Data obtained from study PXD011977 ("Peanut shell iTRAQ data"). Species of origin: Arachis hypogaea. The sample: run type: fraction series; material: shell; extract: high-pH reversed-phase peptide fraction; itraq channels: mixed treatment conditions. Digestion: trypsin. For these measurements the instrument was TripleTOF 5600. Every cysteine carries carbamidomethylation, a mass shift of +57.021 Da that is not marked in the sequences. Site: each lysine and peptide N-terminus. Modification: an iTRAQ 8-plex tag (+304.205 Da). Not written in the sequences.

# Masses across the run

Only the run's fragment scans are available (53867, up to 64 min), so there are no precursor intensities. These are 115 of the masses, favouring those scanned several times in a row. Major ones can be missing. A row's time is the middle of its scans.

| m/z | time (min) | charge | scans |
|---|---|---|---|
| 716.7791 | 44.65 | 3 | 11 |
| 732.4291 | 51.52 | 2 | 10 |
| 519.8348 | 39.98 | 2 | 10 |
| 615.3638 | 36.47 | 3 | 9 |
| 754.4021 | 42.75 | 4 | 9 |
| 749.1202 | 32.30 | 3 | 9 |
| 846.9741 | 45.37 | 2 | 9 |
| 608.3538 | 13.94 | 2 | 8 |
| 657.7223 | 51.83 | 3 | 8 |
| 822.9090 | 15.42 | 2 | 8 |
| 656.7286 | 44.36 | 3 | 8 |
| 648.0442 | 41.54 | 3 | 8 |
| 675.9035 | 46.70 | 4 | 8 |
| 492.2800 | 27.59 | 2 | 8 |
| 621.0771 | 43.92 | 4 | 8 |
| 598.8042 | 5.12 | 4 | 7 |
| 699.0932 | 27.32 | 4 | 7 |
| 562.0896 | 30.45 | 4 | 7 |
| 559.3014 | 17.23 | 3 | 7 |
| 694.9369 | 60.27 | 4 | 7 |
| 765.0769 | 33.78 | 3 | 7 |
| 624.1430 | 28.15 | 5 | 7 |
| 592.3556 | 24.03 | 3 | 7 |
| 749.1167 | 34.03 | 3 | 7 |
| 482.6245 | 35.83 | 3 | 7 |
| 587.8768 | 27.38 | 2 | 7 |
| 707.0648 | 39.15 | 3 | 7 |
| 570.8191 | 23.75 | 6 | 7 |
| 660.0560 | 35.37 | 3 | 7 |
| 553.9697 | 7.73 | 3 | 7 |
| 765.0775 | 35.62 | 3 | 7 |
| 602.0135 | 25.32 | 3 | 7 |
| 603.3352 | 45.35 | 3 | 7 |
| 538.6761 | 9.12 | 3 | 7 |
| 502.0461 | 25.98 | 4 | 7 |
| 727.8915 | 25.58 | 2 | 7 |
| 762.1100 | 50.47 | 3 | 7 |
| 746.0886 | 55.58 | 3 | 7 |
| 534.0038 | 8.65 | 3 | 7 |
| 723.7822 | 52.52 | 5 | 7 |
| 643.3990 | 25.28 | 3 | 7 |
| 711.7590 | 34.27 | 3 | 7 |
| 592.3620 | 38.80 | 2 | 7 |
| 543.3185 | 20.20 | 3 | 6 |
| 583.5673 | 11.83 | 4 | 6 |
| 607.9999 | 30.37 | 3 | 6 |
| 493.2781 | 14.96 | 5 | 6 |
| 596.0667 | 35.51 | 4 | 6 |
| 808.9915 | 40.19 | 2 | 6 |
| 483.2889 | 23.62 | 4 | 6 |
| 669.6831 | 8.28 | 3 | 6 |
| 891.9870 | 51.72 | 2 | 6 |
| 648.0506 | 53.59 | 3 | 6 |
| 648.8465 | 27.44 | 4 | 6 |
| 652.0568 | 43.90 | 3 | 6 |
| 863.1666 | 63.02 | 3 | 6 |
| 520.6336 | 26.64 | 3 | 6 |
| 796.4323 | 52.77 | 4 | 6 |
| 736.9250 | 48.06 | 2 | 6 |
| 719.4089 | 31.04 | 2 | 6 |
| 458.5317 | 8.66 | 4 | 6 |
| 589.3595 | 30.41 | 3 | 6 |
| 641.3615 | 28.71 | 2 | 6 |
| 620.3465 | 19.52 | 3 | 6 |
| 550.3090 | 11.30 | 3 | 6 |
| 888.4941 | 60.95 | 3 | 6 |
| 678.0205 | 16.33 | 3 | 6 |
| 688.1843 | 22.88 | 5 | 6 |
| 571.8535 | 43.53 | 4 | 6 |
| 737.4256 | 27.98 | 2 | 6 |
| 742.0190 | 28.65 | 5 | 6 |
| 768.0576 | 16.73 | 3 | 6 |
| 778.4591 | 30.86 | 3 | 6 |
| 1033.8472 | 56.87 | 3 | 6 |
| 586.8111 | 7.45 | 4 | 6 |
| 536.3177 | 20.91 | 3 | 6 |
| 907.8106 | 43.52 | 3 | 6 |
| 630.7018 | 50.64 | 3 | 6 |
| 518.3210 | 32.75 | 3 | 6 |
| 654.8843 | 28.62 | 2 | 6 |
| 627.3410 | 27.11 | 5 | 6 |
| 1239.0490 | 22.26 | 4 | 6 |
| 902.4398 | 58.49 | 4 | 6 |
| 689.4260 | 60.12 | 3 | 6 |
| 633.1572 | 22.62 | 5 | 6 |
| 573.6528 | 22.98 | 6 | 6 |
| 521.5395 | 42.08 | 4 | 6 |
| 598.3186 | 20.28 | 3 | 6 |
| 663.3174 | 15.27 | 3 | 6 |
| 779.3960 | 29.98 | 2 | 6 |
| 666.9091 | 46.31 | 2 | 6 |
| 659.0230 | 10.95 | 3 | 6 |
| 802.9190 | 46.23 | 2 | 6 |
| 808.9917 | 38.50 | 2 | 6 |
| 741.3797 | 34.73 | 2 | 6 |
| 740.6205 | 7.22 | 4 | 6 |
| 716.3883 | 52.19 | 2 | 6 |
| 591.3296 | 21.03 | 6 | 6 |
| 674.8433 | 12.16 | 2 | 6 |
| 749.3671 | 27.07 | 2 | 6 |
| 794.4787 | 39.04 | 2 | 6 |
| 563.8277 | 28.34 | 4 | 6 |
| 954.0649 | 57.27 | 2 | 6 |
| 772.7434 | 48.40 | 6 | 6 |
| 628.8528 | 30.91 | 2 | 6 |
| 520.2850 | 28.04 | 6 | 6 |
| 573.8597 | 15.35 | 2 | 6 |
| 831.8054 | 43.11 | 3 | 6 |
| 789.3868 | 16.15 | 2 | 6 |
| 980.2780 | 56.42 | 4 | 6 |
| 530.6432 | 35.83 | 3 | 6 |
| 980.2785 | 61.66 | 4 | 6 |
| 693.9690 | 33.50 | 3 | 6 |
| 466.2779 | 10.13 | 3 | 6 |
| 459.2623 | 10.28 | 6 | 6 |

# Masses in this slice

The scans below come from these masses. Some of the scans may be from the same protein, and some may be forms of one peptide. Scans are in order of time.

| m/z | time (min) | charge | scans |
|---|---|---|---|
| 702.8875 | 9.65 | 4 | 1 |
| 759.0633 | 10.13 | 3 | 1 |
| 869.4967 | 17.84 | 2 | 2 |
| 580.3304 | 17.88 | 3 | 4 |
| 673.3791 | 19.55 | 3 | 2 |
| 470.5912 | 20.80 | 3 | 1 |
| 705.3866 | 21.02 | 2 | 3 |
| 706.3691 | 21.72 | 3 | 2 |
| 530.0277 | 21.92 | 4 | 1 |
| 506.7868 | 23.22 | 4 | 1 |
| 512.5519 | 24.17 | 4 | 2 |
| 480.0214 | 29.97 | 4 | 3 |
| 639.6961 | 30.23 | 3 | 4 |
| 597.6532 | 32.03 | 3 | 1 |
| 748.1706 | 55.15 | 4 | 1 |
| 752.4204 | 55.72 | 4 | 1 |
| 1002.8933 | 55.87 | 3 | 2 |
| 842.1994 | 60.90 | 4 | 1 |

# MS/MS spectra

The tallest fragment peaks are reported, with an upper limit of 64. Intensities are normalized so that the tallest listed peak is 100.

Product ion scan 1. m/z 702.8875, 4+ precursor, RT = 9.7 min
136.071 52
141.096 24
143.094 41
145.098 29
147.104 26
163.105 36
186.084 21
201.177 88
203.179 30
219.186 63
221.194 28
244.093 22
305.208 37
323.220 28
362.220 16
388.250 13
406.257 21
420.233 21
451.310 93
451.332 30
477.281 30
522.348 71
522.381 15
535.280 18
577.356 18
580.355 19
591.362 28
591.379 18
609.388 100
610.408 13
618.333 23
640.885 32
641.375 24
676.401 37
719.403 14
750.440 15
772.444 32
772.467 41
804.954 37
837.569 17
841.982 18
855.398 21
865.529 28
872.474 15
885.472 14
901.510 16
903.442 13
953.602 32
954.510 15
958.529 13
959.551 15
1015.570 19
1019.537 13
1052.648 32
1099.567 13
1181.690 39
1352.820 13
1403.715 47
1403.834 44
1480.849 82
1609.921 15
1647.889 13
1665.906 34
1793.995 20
Peptide: TKDVEVAEQGQGGEYSAK
Match confidence: very strong, 99%
Source protein: Aquaporin (Ahy_B08g094080, A0A444Y824)
Explained peaks: [(451.310, "y1"), (522.348, "y2"), (609.388, "y3"), (772.444, "y4"), (901.510, "y5"), (958.529, "y6"), (406.257, "b1"), (953.602, "b3"), (1052.648, "b4"), (1181.690, "b5"), (591.362, "b5++"), (640.885, "b6++"), (676.401, "b7++"), (1480.849, "b8"), (804.954, "b9++"), (1665.906, "b10"), (1793.995, "b11"), (954.510, "b13++"), (591.379, "y3-H2O"), (1647.889, "b10-H2O"), (244.093, "internal GGE")]

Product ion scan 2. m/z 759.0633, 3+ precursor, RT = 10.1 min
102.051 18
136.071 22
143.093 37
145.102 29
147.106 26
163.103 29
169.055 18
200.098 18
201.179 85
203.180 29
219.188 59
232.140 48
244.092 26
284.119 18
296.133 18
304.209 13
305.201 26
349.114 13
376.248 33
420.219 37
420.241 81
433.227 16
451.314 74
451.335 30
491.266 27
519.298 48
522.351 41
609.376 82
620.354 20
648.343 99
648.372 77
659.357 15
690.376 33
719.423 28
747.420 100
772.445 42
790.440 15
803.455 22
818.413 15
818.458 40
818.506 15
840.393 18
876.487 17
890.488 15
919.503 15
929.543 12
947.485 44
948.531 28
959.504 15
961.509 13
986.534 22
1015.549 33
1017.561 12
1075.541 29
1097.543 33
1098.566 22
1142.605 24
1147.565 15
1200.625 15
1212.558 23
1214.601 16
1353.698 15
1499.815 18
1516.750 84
Compared with scan 1, this peptide measures about 533.35 Da lighter. Shared peaks include that scan's y1, y2, y3 and y4. Shifted by that mass: that scan's b3 to 420.241 (b1 here), b4 to 519.298 (b2 here), b5 to 648.343 (b3 here), b8 to 947.485 (b6 here).
Peptide: DVEVAEQGQGGEYSAK
Match confidence: very strong, 99%
Source protein: Aquaporin (Ahy_B08g094080, A0A444Y824)
Explained peaks: [(451.314, "y1"), (522.351, "y2"), (609.376, "y3"), (305.201, "y3++"), (772.445, "y4"), (1015.549, "y7"), (1200.625, "y9"), (420.241, "b1"), (519.298, "b2"), (648.343, "b3"), (747.420, "b4"), (818.458, "b5"), (947.485, "b6"), (1075.541, "b7"), (620.354, "a3"), (719.423, "a4"), (244.092, "internal GGE")]

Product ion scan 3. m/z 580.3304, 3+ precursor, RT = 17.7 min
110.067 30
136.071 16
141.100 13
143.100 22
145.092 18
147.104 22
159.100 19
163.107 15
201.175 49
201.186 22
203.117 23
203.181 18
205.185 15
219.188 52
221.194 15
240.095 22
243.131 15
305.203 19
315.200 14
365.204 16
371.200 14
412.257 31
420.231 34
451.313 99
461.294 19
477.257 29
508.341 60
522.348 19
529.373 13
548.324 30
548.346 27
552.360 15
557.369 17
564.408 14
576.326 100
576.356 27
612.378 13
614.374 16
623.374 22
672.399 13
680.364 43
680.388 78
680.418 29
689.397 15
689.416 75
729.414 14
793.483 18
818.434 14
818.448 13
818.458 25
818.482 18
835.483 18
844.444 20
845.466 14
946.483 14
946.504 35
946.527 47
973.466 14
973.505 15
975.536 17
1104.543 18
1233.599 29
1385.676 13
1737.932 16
Peptide: DGVLEQIGN[+0.9840]GK
Match confidence: very strong, 99%
Source protein: Glyoxylate/succinic semialdehyde reductase (Ahy_A02g009788, A0A445EID0)
Explained peaks: [(451.313, "y1"), (508.341, "y2"), (623.374, "y3"), (680.388, "y4"), (793.483, "y5"), (420.231, "b1"), (477.257, "b2"), (576.326, "b3"), (689.416, "b4"), (818.458, "b5"), (946.504, "b6"), (548.324, "a3")]

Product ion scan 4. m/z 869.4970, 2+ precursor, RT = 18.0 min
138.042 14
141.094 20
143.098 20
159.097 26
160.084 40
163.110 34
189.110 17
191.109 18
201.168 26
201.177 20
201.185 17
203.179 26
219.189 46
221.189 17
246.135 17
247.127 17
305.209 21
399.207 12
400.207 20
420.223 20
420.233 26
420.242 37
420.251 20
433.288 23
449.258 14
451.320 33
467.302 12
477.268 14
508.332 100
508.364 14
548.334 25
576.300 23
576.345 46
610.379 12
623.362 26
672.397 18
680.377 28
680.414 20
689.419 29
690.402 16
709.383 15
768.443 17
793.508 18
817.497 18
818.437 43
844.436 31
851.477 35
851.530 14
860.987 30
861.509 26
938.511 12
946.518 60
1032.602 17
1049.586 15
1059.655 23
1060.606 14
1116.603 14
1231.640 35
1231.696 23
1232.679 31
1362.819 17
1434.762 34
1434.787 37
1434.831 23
Compared with scan 3, the neutral mass is about 0.99 Da lighter. The peaks in common include scan 3's b1, b2, b4, b6, y1 and y2.
Peptide: DGVLEQIGNGK
Match confidence: moderate, 75%
Competing matches: something unlisted (very weak, 25%)
Source protein: Glyoxylate/succinic semialdehyde reductase (Ahy_A02g009788, A0A445EID0), if the peptide is right
Explained peaks: [(451.320, "y1"), (508.332, "y2"), (1049.586, "y7"), (420.242, "b1"), (477.268, "b2"), (689.419, "b4"), (946.518, "b6"), (1116.603, "b8"), (449.258, "a2"), (548.334, "a3"), (860.987, "p-NH3++")]

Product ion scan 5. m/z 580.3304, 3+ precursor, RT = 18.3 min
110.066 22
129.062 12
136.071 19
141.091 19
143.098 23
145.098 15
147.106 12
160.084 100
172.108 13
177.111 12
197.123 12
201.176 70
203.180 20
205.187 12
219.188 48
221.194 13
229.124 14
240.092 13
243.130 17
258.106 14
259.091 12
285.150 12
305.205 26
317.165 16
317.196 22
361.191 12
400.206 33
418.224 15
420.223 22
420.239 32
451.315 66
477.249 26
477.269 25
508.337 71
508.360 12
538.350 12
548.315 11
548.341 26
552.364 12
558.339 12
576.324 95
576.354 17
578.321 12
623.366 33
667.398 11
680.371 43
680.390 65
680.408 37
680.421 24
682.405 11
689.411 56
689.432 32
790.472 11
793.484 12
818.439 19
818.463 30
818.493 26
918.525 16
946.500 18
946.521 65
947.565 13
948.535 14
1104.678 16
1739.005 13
The same precursor as scan 3. Recurring here: that scan's b4, b5, b6, y1, y2, y3, y4 and y5.
Peptide: DGVLEQIGN[+0.9840]GK
Match confidence: very strong, 99%
Source protein: Glyoxylate/succinic semialdehyde reductase (Ahy_A02g009788, A0A445EID0)
Explained peaks: [(451.315, "y1"), (508.337, "y2"), (623.366, "y3"), (680.390, "y4"), (793.484, "y5"), (420.239, "b1"), (477.269, "b2"), (576.324, "b3"), (689.411, "b4"), (818.463, "b5"), (946.521, "b6"), (548.341, "a3"), (918.525, "a6")]

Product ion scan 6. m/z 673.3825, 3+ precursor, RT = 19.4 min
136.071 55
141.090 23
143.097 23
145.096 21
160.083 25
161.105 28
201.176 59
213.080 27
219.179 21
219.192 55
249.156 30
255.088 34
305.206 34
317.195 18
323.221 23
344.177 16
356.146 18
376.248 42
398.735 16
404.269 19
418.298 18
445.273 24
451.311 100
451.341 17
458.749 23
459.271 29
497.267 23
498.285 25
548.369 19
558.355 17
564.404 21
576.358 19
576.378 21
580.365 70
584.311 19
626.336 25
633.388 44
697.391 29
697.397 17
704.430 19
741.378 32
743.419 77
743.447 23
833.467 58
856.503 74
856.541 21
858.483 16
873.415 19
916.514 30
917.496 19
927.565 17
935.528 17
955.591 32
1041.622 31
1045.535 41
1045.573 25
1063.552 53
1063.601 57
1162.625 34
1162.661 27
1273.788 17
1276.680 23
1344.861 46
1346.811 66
Peptide: ATVGAETEVIYEK
Match confidence: very strong, 99%
Source protein: Uncharacterized protein (Ahy_B01g051872, A0A445AN76)
Explained peaks: [(451.311, "y1"), (580.365, "y2"), (743.419, "y3"), (856.503, "y4"), (955.591, "y5"), (376.248, "b1"), (576.358, "b3"), (633.388, "b4"), (704.430, "b5"), (833.467, "b6"), (1063.552, "b8"), (1162.625, "b9"), (558.355, "b3-H2O"), (916.514, "b7-H2O"), (1045.535, "b8-H2O"), (548.369, "a3")]

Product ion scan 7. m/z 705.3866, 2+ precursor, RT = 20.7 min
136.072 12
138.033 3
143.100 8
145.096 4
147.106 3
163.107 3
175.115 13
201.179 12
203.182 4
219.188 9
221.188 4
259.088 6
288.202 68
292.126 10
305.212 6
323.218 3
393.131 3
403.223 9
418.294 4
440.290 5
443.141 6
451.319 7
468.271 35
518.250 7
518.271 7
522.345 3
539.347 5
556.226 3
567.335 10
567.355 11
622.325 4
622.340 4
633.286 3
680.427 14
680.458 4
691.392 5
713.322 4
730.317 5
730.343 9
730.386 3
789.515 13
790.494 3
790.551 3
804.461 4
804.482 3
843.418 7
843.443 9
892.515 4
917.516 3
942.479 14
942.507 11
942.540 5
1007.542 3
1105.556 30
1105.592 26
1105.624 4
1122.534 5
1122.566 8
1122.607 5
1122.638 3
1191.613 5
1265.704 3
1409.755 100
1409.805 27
Peptide: YVLPDDDLR
Match confidence: very strong, 99%
Source protein: Acetylornithine deacetylase (Ahy_B05g079769, A0A444ZAW8)
Explained peaks: [(288.202, "y2"), (403.223, "y3"), (518.250, "y4"), (633.286, "y5"), (730.343, "y6"), (843.418, "y7"), (942.479, "y8"), (468.271, "b1"), (567.335, "b2"), (680.427, "b3"), (892.515, "b5"), (1007.542, "b6"), (1122.566, "b7"), (713.322, "y6-NH3"), (539.347, "a2"), (1409.755, "p"), (443.141, "internal PDDD"), (556.226, "internal PDDDL"), (305.212, "tag ion")]

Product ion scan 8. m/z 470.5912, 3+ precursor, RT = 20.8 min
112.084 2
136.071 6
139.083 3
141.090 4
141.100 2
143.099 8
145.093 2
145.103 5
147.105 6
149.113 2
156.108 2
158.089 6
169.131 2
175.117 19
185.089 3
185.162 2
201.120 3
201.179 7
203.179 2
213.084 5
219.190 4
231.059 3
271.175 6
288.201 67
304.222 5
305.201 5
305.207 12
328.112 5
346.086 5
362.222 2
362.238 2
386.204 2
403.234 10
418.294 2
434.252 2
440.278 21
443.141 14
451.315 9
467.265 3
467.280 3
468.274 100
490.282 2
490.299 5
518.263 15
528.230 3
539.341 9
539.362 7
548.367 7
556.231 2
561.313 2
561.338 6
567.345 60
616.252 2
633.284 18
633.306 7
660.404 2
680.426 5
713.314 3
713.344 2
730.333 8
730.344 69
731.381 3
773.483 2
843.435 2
The same neutral mass as scan 7, at another charge and at about the same time. Shared peaks include scan 7's b1, b2, b3, y2, y4, y5, y6 and y7.
Peptide: YVLPDDDLR
Match confidence: very strong, 99%
Source protein: Acetylornithine deacetylase (Ahy_B05g079769, A0A444ZAW8)
Explained peaks: [(175.117, "y1"), (288.201, "y2"), (403.234, "y3"), (518.263, "y4"), (633.284, "y5"), (730.333, "y6"), (843.435, "y7"), (468.274, "b1"), (567.345, "b2"), (680.426, "b3"), (158.089, "y1-NH3"), (271.175, "y2-NH3"), (386.204, "y3-NH3"), (616.252, "y5-NH3"), (713.314, "y6-NH3"), (440.278, "a1"), (539.341, "a2"), (231.059, "internal DD"), (328.112, "internal PDD"), (346.086, "internal DDD"), (443.141, "internal PDDD")]

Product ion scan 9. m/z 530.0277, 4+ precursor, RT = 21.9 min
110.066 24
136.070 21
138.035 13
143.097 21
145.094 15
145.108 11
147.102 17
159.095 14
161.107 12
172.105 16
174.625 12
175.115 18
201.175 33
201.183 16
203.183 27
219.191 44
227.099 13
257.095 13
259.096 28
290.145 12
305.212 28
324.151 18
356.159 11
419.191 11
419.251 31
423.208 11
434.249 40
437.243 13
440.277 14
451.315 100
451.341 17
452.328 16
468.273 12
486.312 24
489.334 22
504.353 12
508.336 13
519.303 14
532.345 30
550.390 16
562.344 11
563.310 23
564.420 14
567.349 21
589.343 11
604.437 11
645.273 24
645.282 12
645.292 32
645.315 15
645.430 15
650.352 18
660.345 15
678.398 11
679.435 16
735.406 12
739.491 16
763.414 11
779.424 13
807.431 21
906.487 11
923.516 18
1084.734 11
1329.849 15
Peptide: YVQNNPPELIPEEDR
Match confidence: strong, 90%
Source protein: Acetylornithine deacetylase (Ahy_B05g079769, A0A444ZAW8)
Explained peaks: [(290.145, "y2"), (419.191, "y3"), (645.282, "y5"), (468.273, "b1"), (567.349, "b2"), (440.277, "a1"), (305.212, "tag ion")]

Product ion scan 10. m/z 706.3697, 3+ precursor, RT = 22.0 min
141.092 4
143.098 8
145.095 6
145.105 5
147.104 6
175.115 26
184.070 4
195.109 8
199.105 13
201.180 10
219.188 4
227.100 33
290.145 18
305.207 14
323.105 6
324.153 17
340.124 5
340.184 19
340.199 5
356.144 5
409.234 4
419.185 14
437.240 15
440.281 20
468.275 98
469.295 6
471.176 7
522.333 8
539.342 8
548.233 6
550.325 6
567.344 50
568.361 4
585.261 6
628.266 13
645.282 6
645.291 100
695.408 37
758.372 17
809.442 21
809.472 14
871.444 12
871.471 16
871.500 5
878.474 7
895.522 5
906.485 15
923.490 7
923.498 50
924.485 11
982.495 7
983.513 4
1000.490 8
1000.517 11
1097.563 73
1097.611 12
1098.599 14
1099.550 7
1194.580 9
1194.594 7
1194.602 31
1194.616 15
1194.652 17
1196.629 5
Same neutral mass as scan 9, in a different charge state and at about the same time. Shared peaks include scan 9's b1, b2, y2, y3 and y5.
Peptide: YVQNNPPELIPEEDR
Match confidence: very strong, 99%
Source protein: Acetylornithine deacetylase (Ahy_B05g079769, A0A444ZAW8)
Explained peaks: [(290.145, "y2"), (419.185, "y3"), (548.233, "y4"), (645.282, "y5"), (758.372, "y6"), (871.444, "y7"), (1000.490, "y8"), (1097.563, "y9"), (1194.602, "y10"), (468.275, "b1"), (567.344, "b2"), (695.408, "b3"), (809.442, "b4"), (923.490, "b5"), (628.266, "y5-NH3"), (982.495, "y8-H2O"), (440.281, "a1"), (539.342, "a2"), (324.153, "internal PPE"), (340.184, "internal PEL"), (356.144, "internal PEE"), (437.240, "internal PPEL"), (550.325, "internal PPELI")]

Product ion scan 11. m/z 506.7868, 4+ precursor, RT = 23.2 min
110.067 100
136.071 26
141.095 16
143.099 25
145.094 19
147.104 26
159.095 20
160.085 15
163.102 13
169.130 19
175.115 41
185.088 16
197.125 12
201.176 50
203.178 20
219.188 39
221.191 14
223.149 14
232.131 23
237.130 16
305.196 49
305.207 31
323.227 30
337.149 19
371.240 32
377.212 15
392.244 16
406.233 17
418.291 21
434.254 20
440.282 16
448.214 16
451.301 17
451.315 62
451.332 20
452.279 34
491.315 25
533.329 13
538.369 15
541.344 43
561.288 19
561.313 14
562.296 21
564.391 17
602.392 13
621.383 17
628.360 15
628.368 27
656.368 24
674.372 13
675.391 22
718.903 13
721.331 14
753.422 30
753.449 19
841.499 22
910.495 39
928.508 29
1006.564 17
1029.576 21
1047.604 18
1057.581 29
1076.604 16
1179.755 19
Peptide: SVHVNSFPVPDAVPVR
Match confidence: very strong, 99%
Source protein: TF-B3 domain-containing protein (Ahy_B06g086045, A0A444YWJ8)
Explained peaks: [(371.240, "y3"), (541.344, "y5"), (656.368, "y6"), (753.422, "y7"), (377.212, "y7++"), (392.244, "b1"), (491.315, "b2"), (628.368, "b3"), (928.508, "b6"), (910.495, "b6-H2O"), (1057.581, "b7-H2O")]

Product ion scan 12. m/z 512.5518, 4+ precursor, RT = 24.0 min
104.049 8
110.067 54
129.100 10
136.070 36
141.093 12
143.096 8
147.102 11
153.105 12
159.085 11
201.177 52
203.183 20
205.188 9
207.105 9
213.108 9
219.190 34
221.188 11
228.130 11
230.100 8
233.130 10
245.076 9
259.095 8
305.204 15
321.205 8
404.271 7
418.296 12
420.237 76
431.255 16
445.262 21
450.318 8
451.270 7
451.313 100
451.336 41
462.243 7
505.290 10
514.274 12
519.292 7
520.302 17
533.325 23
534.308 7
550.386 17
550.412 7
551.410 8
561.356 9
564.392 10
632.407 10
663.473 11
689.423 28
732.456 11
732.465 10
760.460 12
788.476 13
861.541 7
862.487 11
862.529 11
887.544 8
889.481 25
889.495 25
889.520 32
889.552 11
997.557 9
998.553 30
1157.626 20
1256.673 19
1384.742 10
Peptide: REGLEHMVQLVK
Match confidence: very strong, 98%
Source protein: Enoyl reductase (ER) domain-containing protein (Ahy_B03g067317, A0A445A6F4)
Explained peaks: [(451.313, "y1"), (550.386, "y2"), (663.473, "y3"), (760.460, "b4"), (889.495, "b5"), (445.262, "b5++"), (1157.626, "b7"), (1256.673, "b8"), (1384.742, "b9"), (462.243, "b9+++"), (732.465, "a4")]

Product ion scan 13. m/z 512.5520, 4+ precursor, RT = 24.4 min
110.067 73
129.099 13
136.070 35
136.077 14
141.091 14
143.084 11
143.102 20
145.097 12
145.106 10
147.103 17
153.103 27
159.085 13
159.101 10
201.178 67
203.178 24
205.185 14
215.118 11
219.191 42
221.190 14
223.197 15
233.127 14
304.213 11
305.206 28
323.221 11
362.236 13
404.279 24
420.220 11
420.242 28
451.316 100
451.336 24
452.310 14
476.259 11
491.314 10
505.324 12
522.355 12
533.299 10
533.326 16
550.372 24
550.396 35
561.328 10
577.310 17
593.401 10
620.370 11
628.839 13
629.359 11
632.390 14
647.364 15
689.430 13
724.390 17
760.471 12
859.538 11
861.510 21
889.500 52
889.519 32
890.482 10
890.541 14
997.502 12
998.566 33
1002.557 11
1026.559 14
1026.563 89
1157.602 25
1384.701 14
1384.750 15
Same precursor as scan 12 and at about the same time. Shared peaks include scan 12's b4, b5, b7, b9, y1 and y2.
Peptide: REGLEHMVQLVK
Match confidence: very strong, 99%
Source protein: Enoyl reductase (ER) domain-containing protein (Ahy_B03g067317, A0A445A6F4)
Explained peaks: [(451.316, "y1"), (550.396, "y2"), (760.471, "b4"), (889.500, "b5"), (1026.563, "b6"), (1157.602, "b7"), (628.839, "b8++"), (1384.750, "b9"), (629.359, "b3-H2O"), (861.510, "a5"), (998.566, "a6")]

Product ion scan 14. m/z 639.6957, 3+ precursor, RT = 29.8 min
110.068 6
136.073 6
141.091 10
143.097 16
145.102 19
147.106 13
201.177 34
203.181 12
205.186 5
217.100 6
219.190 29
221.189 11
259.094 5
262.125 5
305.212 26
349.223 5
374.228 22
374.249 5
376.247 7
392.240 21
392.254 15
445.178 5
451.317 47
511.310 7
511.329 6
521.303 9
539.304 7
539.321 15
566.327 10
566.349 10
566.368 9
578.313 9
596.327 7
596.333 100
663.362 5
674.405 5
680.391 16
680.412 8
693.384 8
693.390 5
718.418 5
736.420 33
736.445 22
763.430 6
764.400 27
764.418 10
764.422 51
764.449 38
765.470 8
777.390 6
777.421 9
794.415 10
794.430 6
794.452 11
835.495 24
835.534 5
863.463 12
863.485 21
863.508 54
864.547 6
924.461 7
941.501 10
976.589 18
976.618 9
Peptide: SFGPAVIFNNDK
Match confidence: very strong, 99%
Source protein: Aquaporin (Ahy_B08g094080, A0A444Y824)
Explained peaks: [(451.317, "y1"), (566.349, "y2"), (680.391, "y3"), (794.430, "y4"), (941.501, "y5"), (763.430, "y11++"), (392.240, "b1"), (539.321, "b2"), (596.333, "b3"), (693.384, "b4"), (764.422, "b5"), (863.485, "b6"), (976.589, "b7"), (663.362, "y3-NH3"), (777.390, "y4-NH3"), (924.461, "y5-NH3"), (521.303, "b2-H2O"), (578.313, "b3-H2O"), (511.310, "a2"), (835.495, "a6"), (305.212, "tag ion")]

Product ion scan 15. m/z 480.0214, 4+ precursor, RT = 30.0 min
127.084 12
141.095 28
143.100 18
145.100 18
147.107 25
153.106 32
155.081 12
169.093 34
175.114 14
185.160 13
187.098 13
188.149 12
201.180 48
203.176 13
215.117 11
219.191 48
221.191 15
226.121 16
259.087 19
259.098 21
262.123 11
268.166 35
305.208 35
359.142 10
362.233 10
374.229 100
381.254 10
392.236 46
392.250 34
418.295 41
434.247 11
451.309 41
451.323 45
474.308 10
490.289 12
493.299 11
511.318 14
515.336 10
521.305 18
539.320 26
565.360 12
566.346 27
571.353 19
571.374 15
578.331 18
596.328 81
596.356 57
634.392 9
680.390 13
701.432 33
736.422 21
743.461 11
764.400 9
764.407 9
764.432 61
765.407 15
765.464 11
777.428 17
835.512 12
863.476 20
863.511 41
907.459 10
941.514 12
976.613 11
The same neutral mass as scan 14, at another charge and at about the same time. The peaks in common include scan 14's b2, b3, b5, b6, y1, y2, y3 and y5.
Peptide: SFGPAVIFNNDK
Match confidence: very strong, 99%
Source protein: Aquaporin (Ahy_B08g094080, A0A444Y824)
Explained peaks: [(451.323, "y1"), (566.346, "y2"), (680.390, "y3"), (941.514, "y5"), (392.250, "b1"), (539.320, "b2"), (596.328, "b3"), (764.432, "b5"), (863.476, "b6"), (521.305, "b2-H2O"), (578.331, "b3-H2O"), (511.318, "a2"), (835.512, "a6"), (226.121, "internal GPA"), (268.166, "internal PAV"), (381.254, "internal PAVI")]

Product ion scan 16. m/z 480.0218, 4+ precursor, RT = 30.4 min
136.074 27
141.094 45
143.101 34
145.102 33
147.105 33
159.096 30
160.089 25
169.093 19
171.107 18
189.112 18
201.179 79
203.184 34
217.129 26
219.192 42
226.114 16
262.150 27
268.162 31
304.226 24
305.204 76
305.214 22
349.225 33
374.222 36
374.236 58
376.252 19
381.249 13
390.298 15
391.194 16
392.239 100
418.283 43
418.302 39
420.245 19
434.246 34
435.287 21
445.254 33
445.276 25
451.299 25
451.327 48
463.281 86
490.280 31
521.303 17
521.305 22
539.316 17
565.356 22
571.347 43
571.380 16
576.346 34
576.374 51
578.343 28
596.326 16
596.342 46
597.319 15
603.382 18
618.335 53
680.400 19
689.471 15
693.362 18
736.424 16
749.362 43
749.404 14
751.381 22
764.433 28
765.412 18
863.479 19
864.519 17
The same precursor as scan 15 and at about the same time. Shared peaks include that scan's b1, b2, b3, b5, b6, y1 and y3.
Peptide: SFGPAVIFNNDK
Match confidence: strong, 90%
Source protein: Aquaporin (Ahy_B08g094080, A0A444Y824)
Explained peaks: [(451.327, "y1"), (680.400, "y3"), (392.239, "b1"), (539.316, "b2"), (596.342, "b3"), (764.433, "b5"), (863.479, "b6"), (521.303, "b2-H2O"), (305.214, "tag ion")]

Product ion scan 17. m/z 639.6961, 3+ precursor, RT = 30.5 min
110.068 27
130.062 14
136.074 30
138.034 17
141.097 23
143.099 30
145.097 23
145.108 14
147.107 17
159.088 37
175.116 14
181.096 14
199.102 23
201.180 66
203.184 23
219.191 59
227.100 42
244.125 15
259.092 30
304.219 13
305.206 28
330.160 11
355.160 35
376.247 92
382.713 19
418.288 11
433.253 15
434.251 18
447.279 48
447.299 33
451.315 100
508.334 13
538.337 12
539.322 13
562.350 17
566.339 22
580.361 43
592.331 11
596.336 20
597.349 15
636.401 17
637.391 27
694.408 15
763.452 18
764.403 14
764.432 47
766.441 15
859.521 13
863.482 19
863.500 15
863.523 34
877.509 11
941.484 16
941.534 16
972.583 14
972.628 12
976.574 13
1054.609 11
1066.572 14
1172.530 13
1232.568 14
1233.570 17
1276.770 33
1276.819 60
The same precursor as scan 14. Recurring here: that scan's b2, b3, b5, b6, b7, y1, y2 and y5.
Peptide: SFGPAVIFNNDK
Match confidence: very strong, 99%
Source protein: Aquaporin (Ahy_B08g094080, A0A444Y824)
Explained peaks: [(451.315, "y1"), (566.339, "y2"), (941.484, "y5"), (539.322, "b2"), (596.336, "b3"), (764.432, "b5"), (863.500, "b6"), (976.574, "b7")]

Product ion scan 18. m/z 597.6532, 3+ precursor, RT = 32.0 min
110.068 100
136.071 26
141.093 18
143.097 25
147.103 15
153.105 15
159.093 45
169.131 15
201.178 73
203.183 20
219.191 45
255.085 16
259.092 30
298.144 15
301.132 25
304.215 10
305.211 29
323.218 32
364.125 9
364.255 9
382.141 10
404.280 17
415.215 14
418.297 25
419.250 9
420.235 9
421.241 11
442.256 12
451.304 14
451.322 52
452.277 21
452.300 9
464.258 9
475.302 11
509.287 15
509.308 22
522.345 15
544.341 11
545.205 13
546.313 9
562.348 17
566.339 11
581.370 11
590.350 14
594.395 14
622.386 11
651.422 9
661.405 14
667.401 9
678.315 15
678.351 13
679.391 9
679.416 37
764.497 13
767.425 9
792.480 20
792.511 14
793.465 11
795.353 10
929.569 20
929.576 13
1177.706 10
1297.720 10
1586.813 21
Peptide: FGLGLHLYHEDVS
Match confidence: strong, 90%
Source protein: DNA repair RAD52-like protein (Ahy_A03g015877, A0A445E1Q3)
Explained peaks: [(452.277, "b1"), (509.308, "b2"), (622.386, "b3"), (679.416, "b4"), (792.480, "b5"), (929.569, "b6"), (1586.813, "b11"), (661.405, "b4-H2O"), (594.395, "a3"), (764.497, "a5"), (305.211, "tag ion")]

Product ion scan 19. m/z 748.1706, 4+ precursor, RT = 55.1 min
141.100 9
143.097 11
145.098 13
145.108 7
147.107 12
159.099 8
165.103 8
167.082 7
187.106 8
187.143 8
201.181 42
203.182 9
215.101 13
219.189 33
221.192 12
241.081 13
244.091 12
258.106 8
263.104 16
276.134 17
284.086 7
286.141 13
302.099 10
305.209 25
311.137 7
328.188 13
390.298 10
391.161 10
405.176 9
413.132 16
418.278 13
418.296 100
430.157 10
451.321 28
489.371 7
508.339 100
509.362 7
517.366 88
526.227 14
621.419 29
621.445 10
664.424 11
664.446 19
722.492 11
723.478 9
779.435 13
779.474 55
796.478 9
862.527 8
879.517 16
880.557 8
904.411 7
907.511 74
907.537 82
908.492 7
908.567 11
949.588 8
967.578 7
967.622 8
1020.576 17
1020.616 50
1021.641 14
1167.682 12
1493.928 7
Peptide: LVFDQIFQEGDLVDVSGTTIGK
Match confidence: very strong, 99%
Source protein: Large ribosomal subunit protein uL3c (Ahy_A03g014243, A0A445DX93)
Explained peaks: [(451.321, "y1"), (508.339, "y2"), (621.419, "y3"), (880.557, "y6"), (967.578, "y7"), (418.296, "b1"), (517.366, "b2"), (664.424, "b3"), (779.474, "b4"), (907.511, "b5"), (1020.616, "b6"), (1167.682, "b7"), (862.527, "y6-H2O"), (390.298, "a1"), (489.371, "a2"), (215.101, "internal VD"), (244.091, "internal DQ"), (263.104, "internal FD"), (276.134, "internal FQ"), (284.086, "internal EGD-H2O"), (286.141, "internal GDL"), (302.099, "internal EGD"), (328.188, "internal DLV"), (391.161, "internal FDQ"), (405.176, "internal FQE"), (430.157, "internal QEGD")]

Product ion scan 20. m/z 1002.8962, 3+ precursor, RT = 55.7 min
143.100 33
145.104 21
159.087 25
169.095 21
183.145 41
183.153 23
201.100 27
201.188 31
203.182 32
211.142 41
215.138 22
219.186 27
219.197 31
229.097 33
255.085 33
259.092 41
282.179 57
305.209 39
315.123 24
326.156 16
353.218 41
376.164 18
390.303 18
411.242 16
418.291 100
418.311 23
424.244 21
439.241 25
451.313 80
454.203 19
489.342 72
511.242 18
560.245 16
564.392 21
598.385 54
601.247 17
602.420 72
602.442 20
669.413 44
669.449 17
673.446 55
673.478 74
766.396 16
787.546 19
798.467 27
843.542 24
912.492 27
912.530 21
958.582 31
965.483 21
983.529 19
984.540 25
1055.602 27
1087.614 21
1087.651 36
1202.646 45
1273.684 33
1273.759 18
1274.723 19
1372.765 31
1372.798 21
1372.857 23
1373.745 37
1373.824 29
Peptide: LALALGDEN[+0.9840]AVPMPIAAAANEAFK
Match confidence: very strong, 99%
Source protein: Glyoxylate/succinic semialdehyde reductase (Ahy_A02g009788, A0A445EID0)
Explained peaks: [(451.313, "y1"), (598.385, "y2"), (669.413, "y3"), (798.467, "y4"), (912.492, "y5"), (983.529, "y6"), (418.291, "b1"), (489.342, "b2"), (602.420, "b3"), (673.446, "b4"), (843.542, "b6"), (958.582, "b7"), (1087.614, "b8"), (1202.646, "b9"), (1273.684, "b10"), (1372.765, "b11"), (390.303, "a1"), (282.179, "internal PIA"), (353.218, "internal PIAA"), (305.209, "tag ion")]

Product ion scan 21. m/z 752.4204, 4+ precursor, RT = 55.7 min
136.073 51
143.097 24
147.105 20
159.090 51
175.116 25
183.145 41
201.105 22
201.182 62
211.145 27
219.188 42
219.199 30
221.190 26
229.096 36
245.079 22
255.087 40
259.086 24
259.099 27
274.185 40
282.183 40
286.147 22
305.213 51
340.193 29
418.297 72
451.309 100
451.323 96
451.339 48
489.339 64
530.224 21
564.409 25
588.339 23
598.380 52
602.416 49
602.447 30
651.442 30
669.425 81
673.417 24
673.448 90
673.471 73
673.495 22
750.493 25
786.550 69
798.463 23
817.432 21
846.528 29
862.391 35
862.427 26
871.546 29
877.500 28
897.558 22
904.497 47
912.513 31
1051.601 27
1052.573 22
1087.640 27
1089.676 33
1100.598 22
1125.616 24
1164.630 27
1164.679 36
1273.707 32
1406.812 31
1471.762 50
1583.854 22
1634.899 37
The same neutral mass as scan 20, in a different charge state and at about the same time. Shared peaks include scan 20's b3, b4, b10, y1, y2, y3, y4 and y5.
Peptide: LALALGDEN[+0.9840]AVPMPIAAAANEAFK
Match confidence: moderate, 80%
Competing matches: LALALGDENAVPMPIAAAANEAFK as its M+1 isotope (very weak, 10%)
The extra dalton could be deamidation or an isotope peak.
Source protein: Glyoxylate/succinic semialdehyde reductase (Ahy_A02g009788, A0A445EID0)
Explained peaks for the first candidate: [(451.323, "y1"), (598.380, "y2"), (669.425, "y3"), (798.463, "y4"), (912.513, "y5"), (1125.616, "y8"), (1406.812, "y11"), (1634.899, "y13"), (418.297, "b1"), (489.339, "b2"), (602.416, "b3"), (673.448, "b4"), (786.550, "b5"), (1087.640, "b8"), (1273.707, "b10"), (1583.854, "b13-NH3"), (282.183, "internal PIA"), (305.213, "tag ion")]

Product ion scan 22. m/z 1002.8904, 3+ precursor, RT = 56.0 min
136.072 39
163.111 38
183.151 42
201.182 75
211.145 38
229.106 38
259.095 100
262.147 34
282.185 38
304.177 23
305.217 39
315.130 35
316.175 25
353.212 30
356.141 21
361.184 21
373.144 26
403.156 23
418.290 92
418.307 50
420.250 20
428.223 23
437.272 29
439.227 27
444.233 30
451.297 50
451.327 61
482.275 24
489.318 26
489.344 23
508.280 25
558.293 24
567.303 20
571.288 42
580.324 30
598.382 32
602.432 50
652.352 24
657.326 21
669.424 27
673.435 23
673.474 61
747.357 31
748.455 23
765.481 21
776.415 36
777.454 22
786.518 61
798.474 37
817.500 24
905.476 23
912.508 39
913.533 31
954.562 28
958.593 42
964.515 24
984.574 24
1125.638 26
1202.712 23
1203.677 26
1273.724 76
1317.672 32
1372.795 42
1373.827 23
Peptide: LALALGDEN[+0.9840]AVPMPIAAAANEAFK
Match confidence: very weak, 35%
Competing matches: LALALGDENAVPMPIAAAANEAFK as its M+1 isotope (very weak, 35%); something unlisted (very weak, 30%)
The extra dalton could be deamidation or an isotope peak.
Source protein: Glyoxylate/succinic semialdehyde reductase (Ahy_A02g009788, A0A445EID0), if the peptide is right
Explained peaks for the first candidate: [(451.327, "y1"), (598.382, "y2"), (669.424, "y3"), (798.474, "y4"), (912.508, "y5"), (1125.638, "y8"), (418.290, "b1"), (958.593, "b7")]

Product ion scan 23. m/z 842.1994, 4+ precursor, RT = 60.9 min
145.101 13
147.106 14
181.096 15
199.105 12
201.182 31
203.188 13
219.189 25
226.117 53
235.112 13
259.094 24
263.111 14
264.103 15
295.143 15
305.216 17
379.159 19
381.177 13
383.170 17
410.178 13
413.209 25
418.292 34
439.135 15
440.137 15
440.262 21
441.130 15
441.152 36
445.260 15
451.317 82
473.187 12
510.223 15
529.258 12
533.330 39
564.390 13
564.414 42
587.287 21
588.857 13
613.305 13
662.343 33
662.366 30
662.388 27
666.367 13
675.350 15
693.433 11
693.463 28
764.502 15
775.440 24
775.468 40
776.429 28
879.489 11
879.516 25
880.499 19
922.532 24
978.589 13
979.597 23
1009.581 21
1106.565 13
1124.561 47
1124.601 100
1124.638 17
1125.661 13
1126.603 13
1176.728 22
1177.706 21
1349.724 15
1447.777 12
Peptide: IDEIFSDPQVFDFFANPTVDAELK
Match confidence: strong, 90%
Source protein: ATP synthase delta chain (Ahy_B01g054294, A0A445ATN6)
Explained peaks: [(451.317, "y1"), (693.433, "y3"), (879.516, "y5"), (440.262, "y5++"), (978.589, "y6"), (418.292, "b1"), (533.330, "b2"), (662.366, "b3"), (775.440, "b4"), (922.532, "b5"), (1124.561, "b7"), (1106.565, "b7-H2O"), (587.287, "internal PQVFD")]

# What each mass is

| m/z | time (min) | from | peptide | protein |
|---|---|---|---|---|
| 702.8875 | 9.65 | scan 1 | TKDVEVAEQGQGGEYSAK | Aquaporin (A0A444Y824) |
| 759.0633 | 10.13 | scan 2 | DVEVAEQGQGGEYSAK | Aquaporin (A0A444Y824) |
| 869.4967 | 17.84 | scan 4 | DGVLEQIGNGK (uncertain) | Glyoxylate/succinic semialdehyde reductase (A0A445EID0), if the peptide is right |
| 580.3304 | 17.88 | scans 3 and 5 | DGVLEQIGN[+0.9840]GK | Glyoxylate/succinic semialdehyde reductase (A0A445EID0) |
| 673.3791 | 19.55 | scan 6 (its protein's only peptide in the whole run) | ATVGAETEVIYEK | Uncharacterized protein (A0A445AN76) (rests on one peptide) |
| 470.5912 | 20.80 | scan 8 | YVLPDDDLR | Acetylornithine deacetylase (A0A444ZAW8) |
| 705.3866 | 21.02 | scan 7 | YVLPDDDLR | Acetylornithine deacetylase (A0A444ZAW8) |
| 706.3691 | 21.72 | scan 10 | YVQNNPPELIPEEDR | Acetylornithine deacetylase (A0A444ZAW8) |
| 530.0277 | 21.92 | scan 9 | YVQNNPPELIPEEDR | Acetylornithine deacetylase (A0A444ZAW8) |
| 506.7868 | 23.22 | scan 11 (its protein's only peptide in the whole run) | SVHVNSFPVPDAVPVR | TF-B3 domain-containing protein (A0A444YWJ8) (rests on one peptide) |
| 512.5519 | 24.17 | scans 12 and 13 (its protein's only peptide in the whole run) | REGLEHMVQLVK | Enoyl reductase (ER) domain-containing protein (A0A445A6F4) (rests on one peptide) |
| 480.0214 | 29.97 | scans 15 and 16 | SFGPAVIFNNDK | Aquaporin (A0A444Y824) |
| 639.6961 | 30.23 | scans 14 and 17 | SFGPAVIFNNDK | Aquaporin (A0A444Y824) |
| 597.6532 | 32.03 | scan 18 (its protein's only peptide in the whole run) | FGLGLHLYHEDVS | DNA repair RAD52-like protein (A0A445E1Q3) (rests on one peptide) |
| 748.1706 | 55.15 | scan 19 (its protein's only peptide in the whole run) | LVFDQIFQEGDLVDVSGTTIGK | Large ribosomal subunit protein uL3c (A0A445DX93) (rests on one peptide) |
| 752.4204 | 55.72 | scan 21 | LALALGDEN[+0.9840]AVPMPIAAAANEAFK (uncertain) | Glyoxylate/succinic semialdehyde reductase (A0A445EID0) |
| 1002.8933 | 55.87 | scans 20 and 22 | LALALGDEN[+0.9840]AVPMPIAAAANEAFK | Glyoxylate/succinic semialdehyde reductase (A0A445EID0) |
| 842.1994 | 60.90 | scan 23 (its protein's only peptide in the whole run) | IDEIFSDPQVFDFFANPTVDAELK | ATP synthase delta chain (A0A445ATN6) (rests on one peptide) |

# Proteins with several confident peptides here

- Scans 1, 2, 14, 15, 16 and 17: 3 peptides of Aquaporin (Ahy_B08g094080, A0A444Y824). These scans cover residues 2-19 and 236-247 of its 289 residues.
- Scans 3, 5, 20 and 21: 2 peptides of Glyoxylate/succinic semialdehyde reductase (Ahy_A02g009788, A0A445EID0). These scans cover residues 78-88 and 242-265 of its 291 residues. Scans 4 and 22 may belong here too.
- Scans 7, 8, 9 and 10: 2 peptides of Acetylornithine deacetylase (Ahy_B05g079769, A0A444ZAW8). These scans cover residues 29-43 and 329-337 of its 436 residues.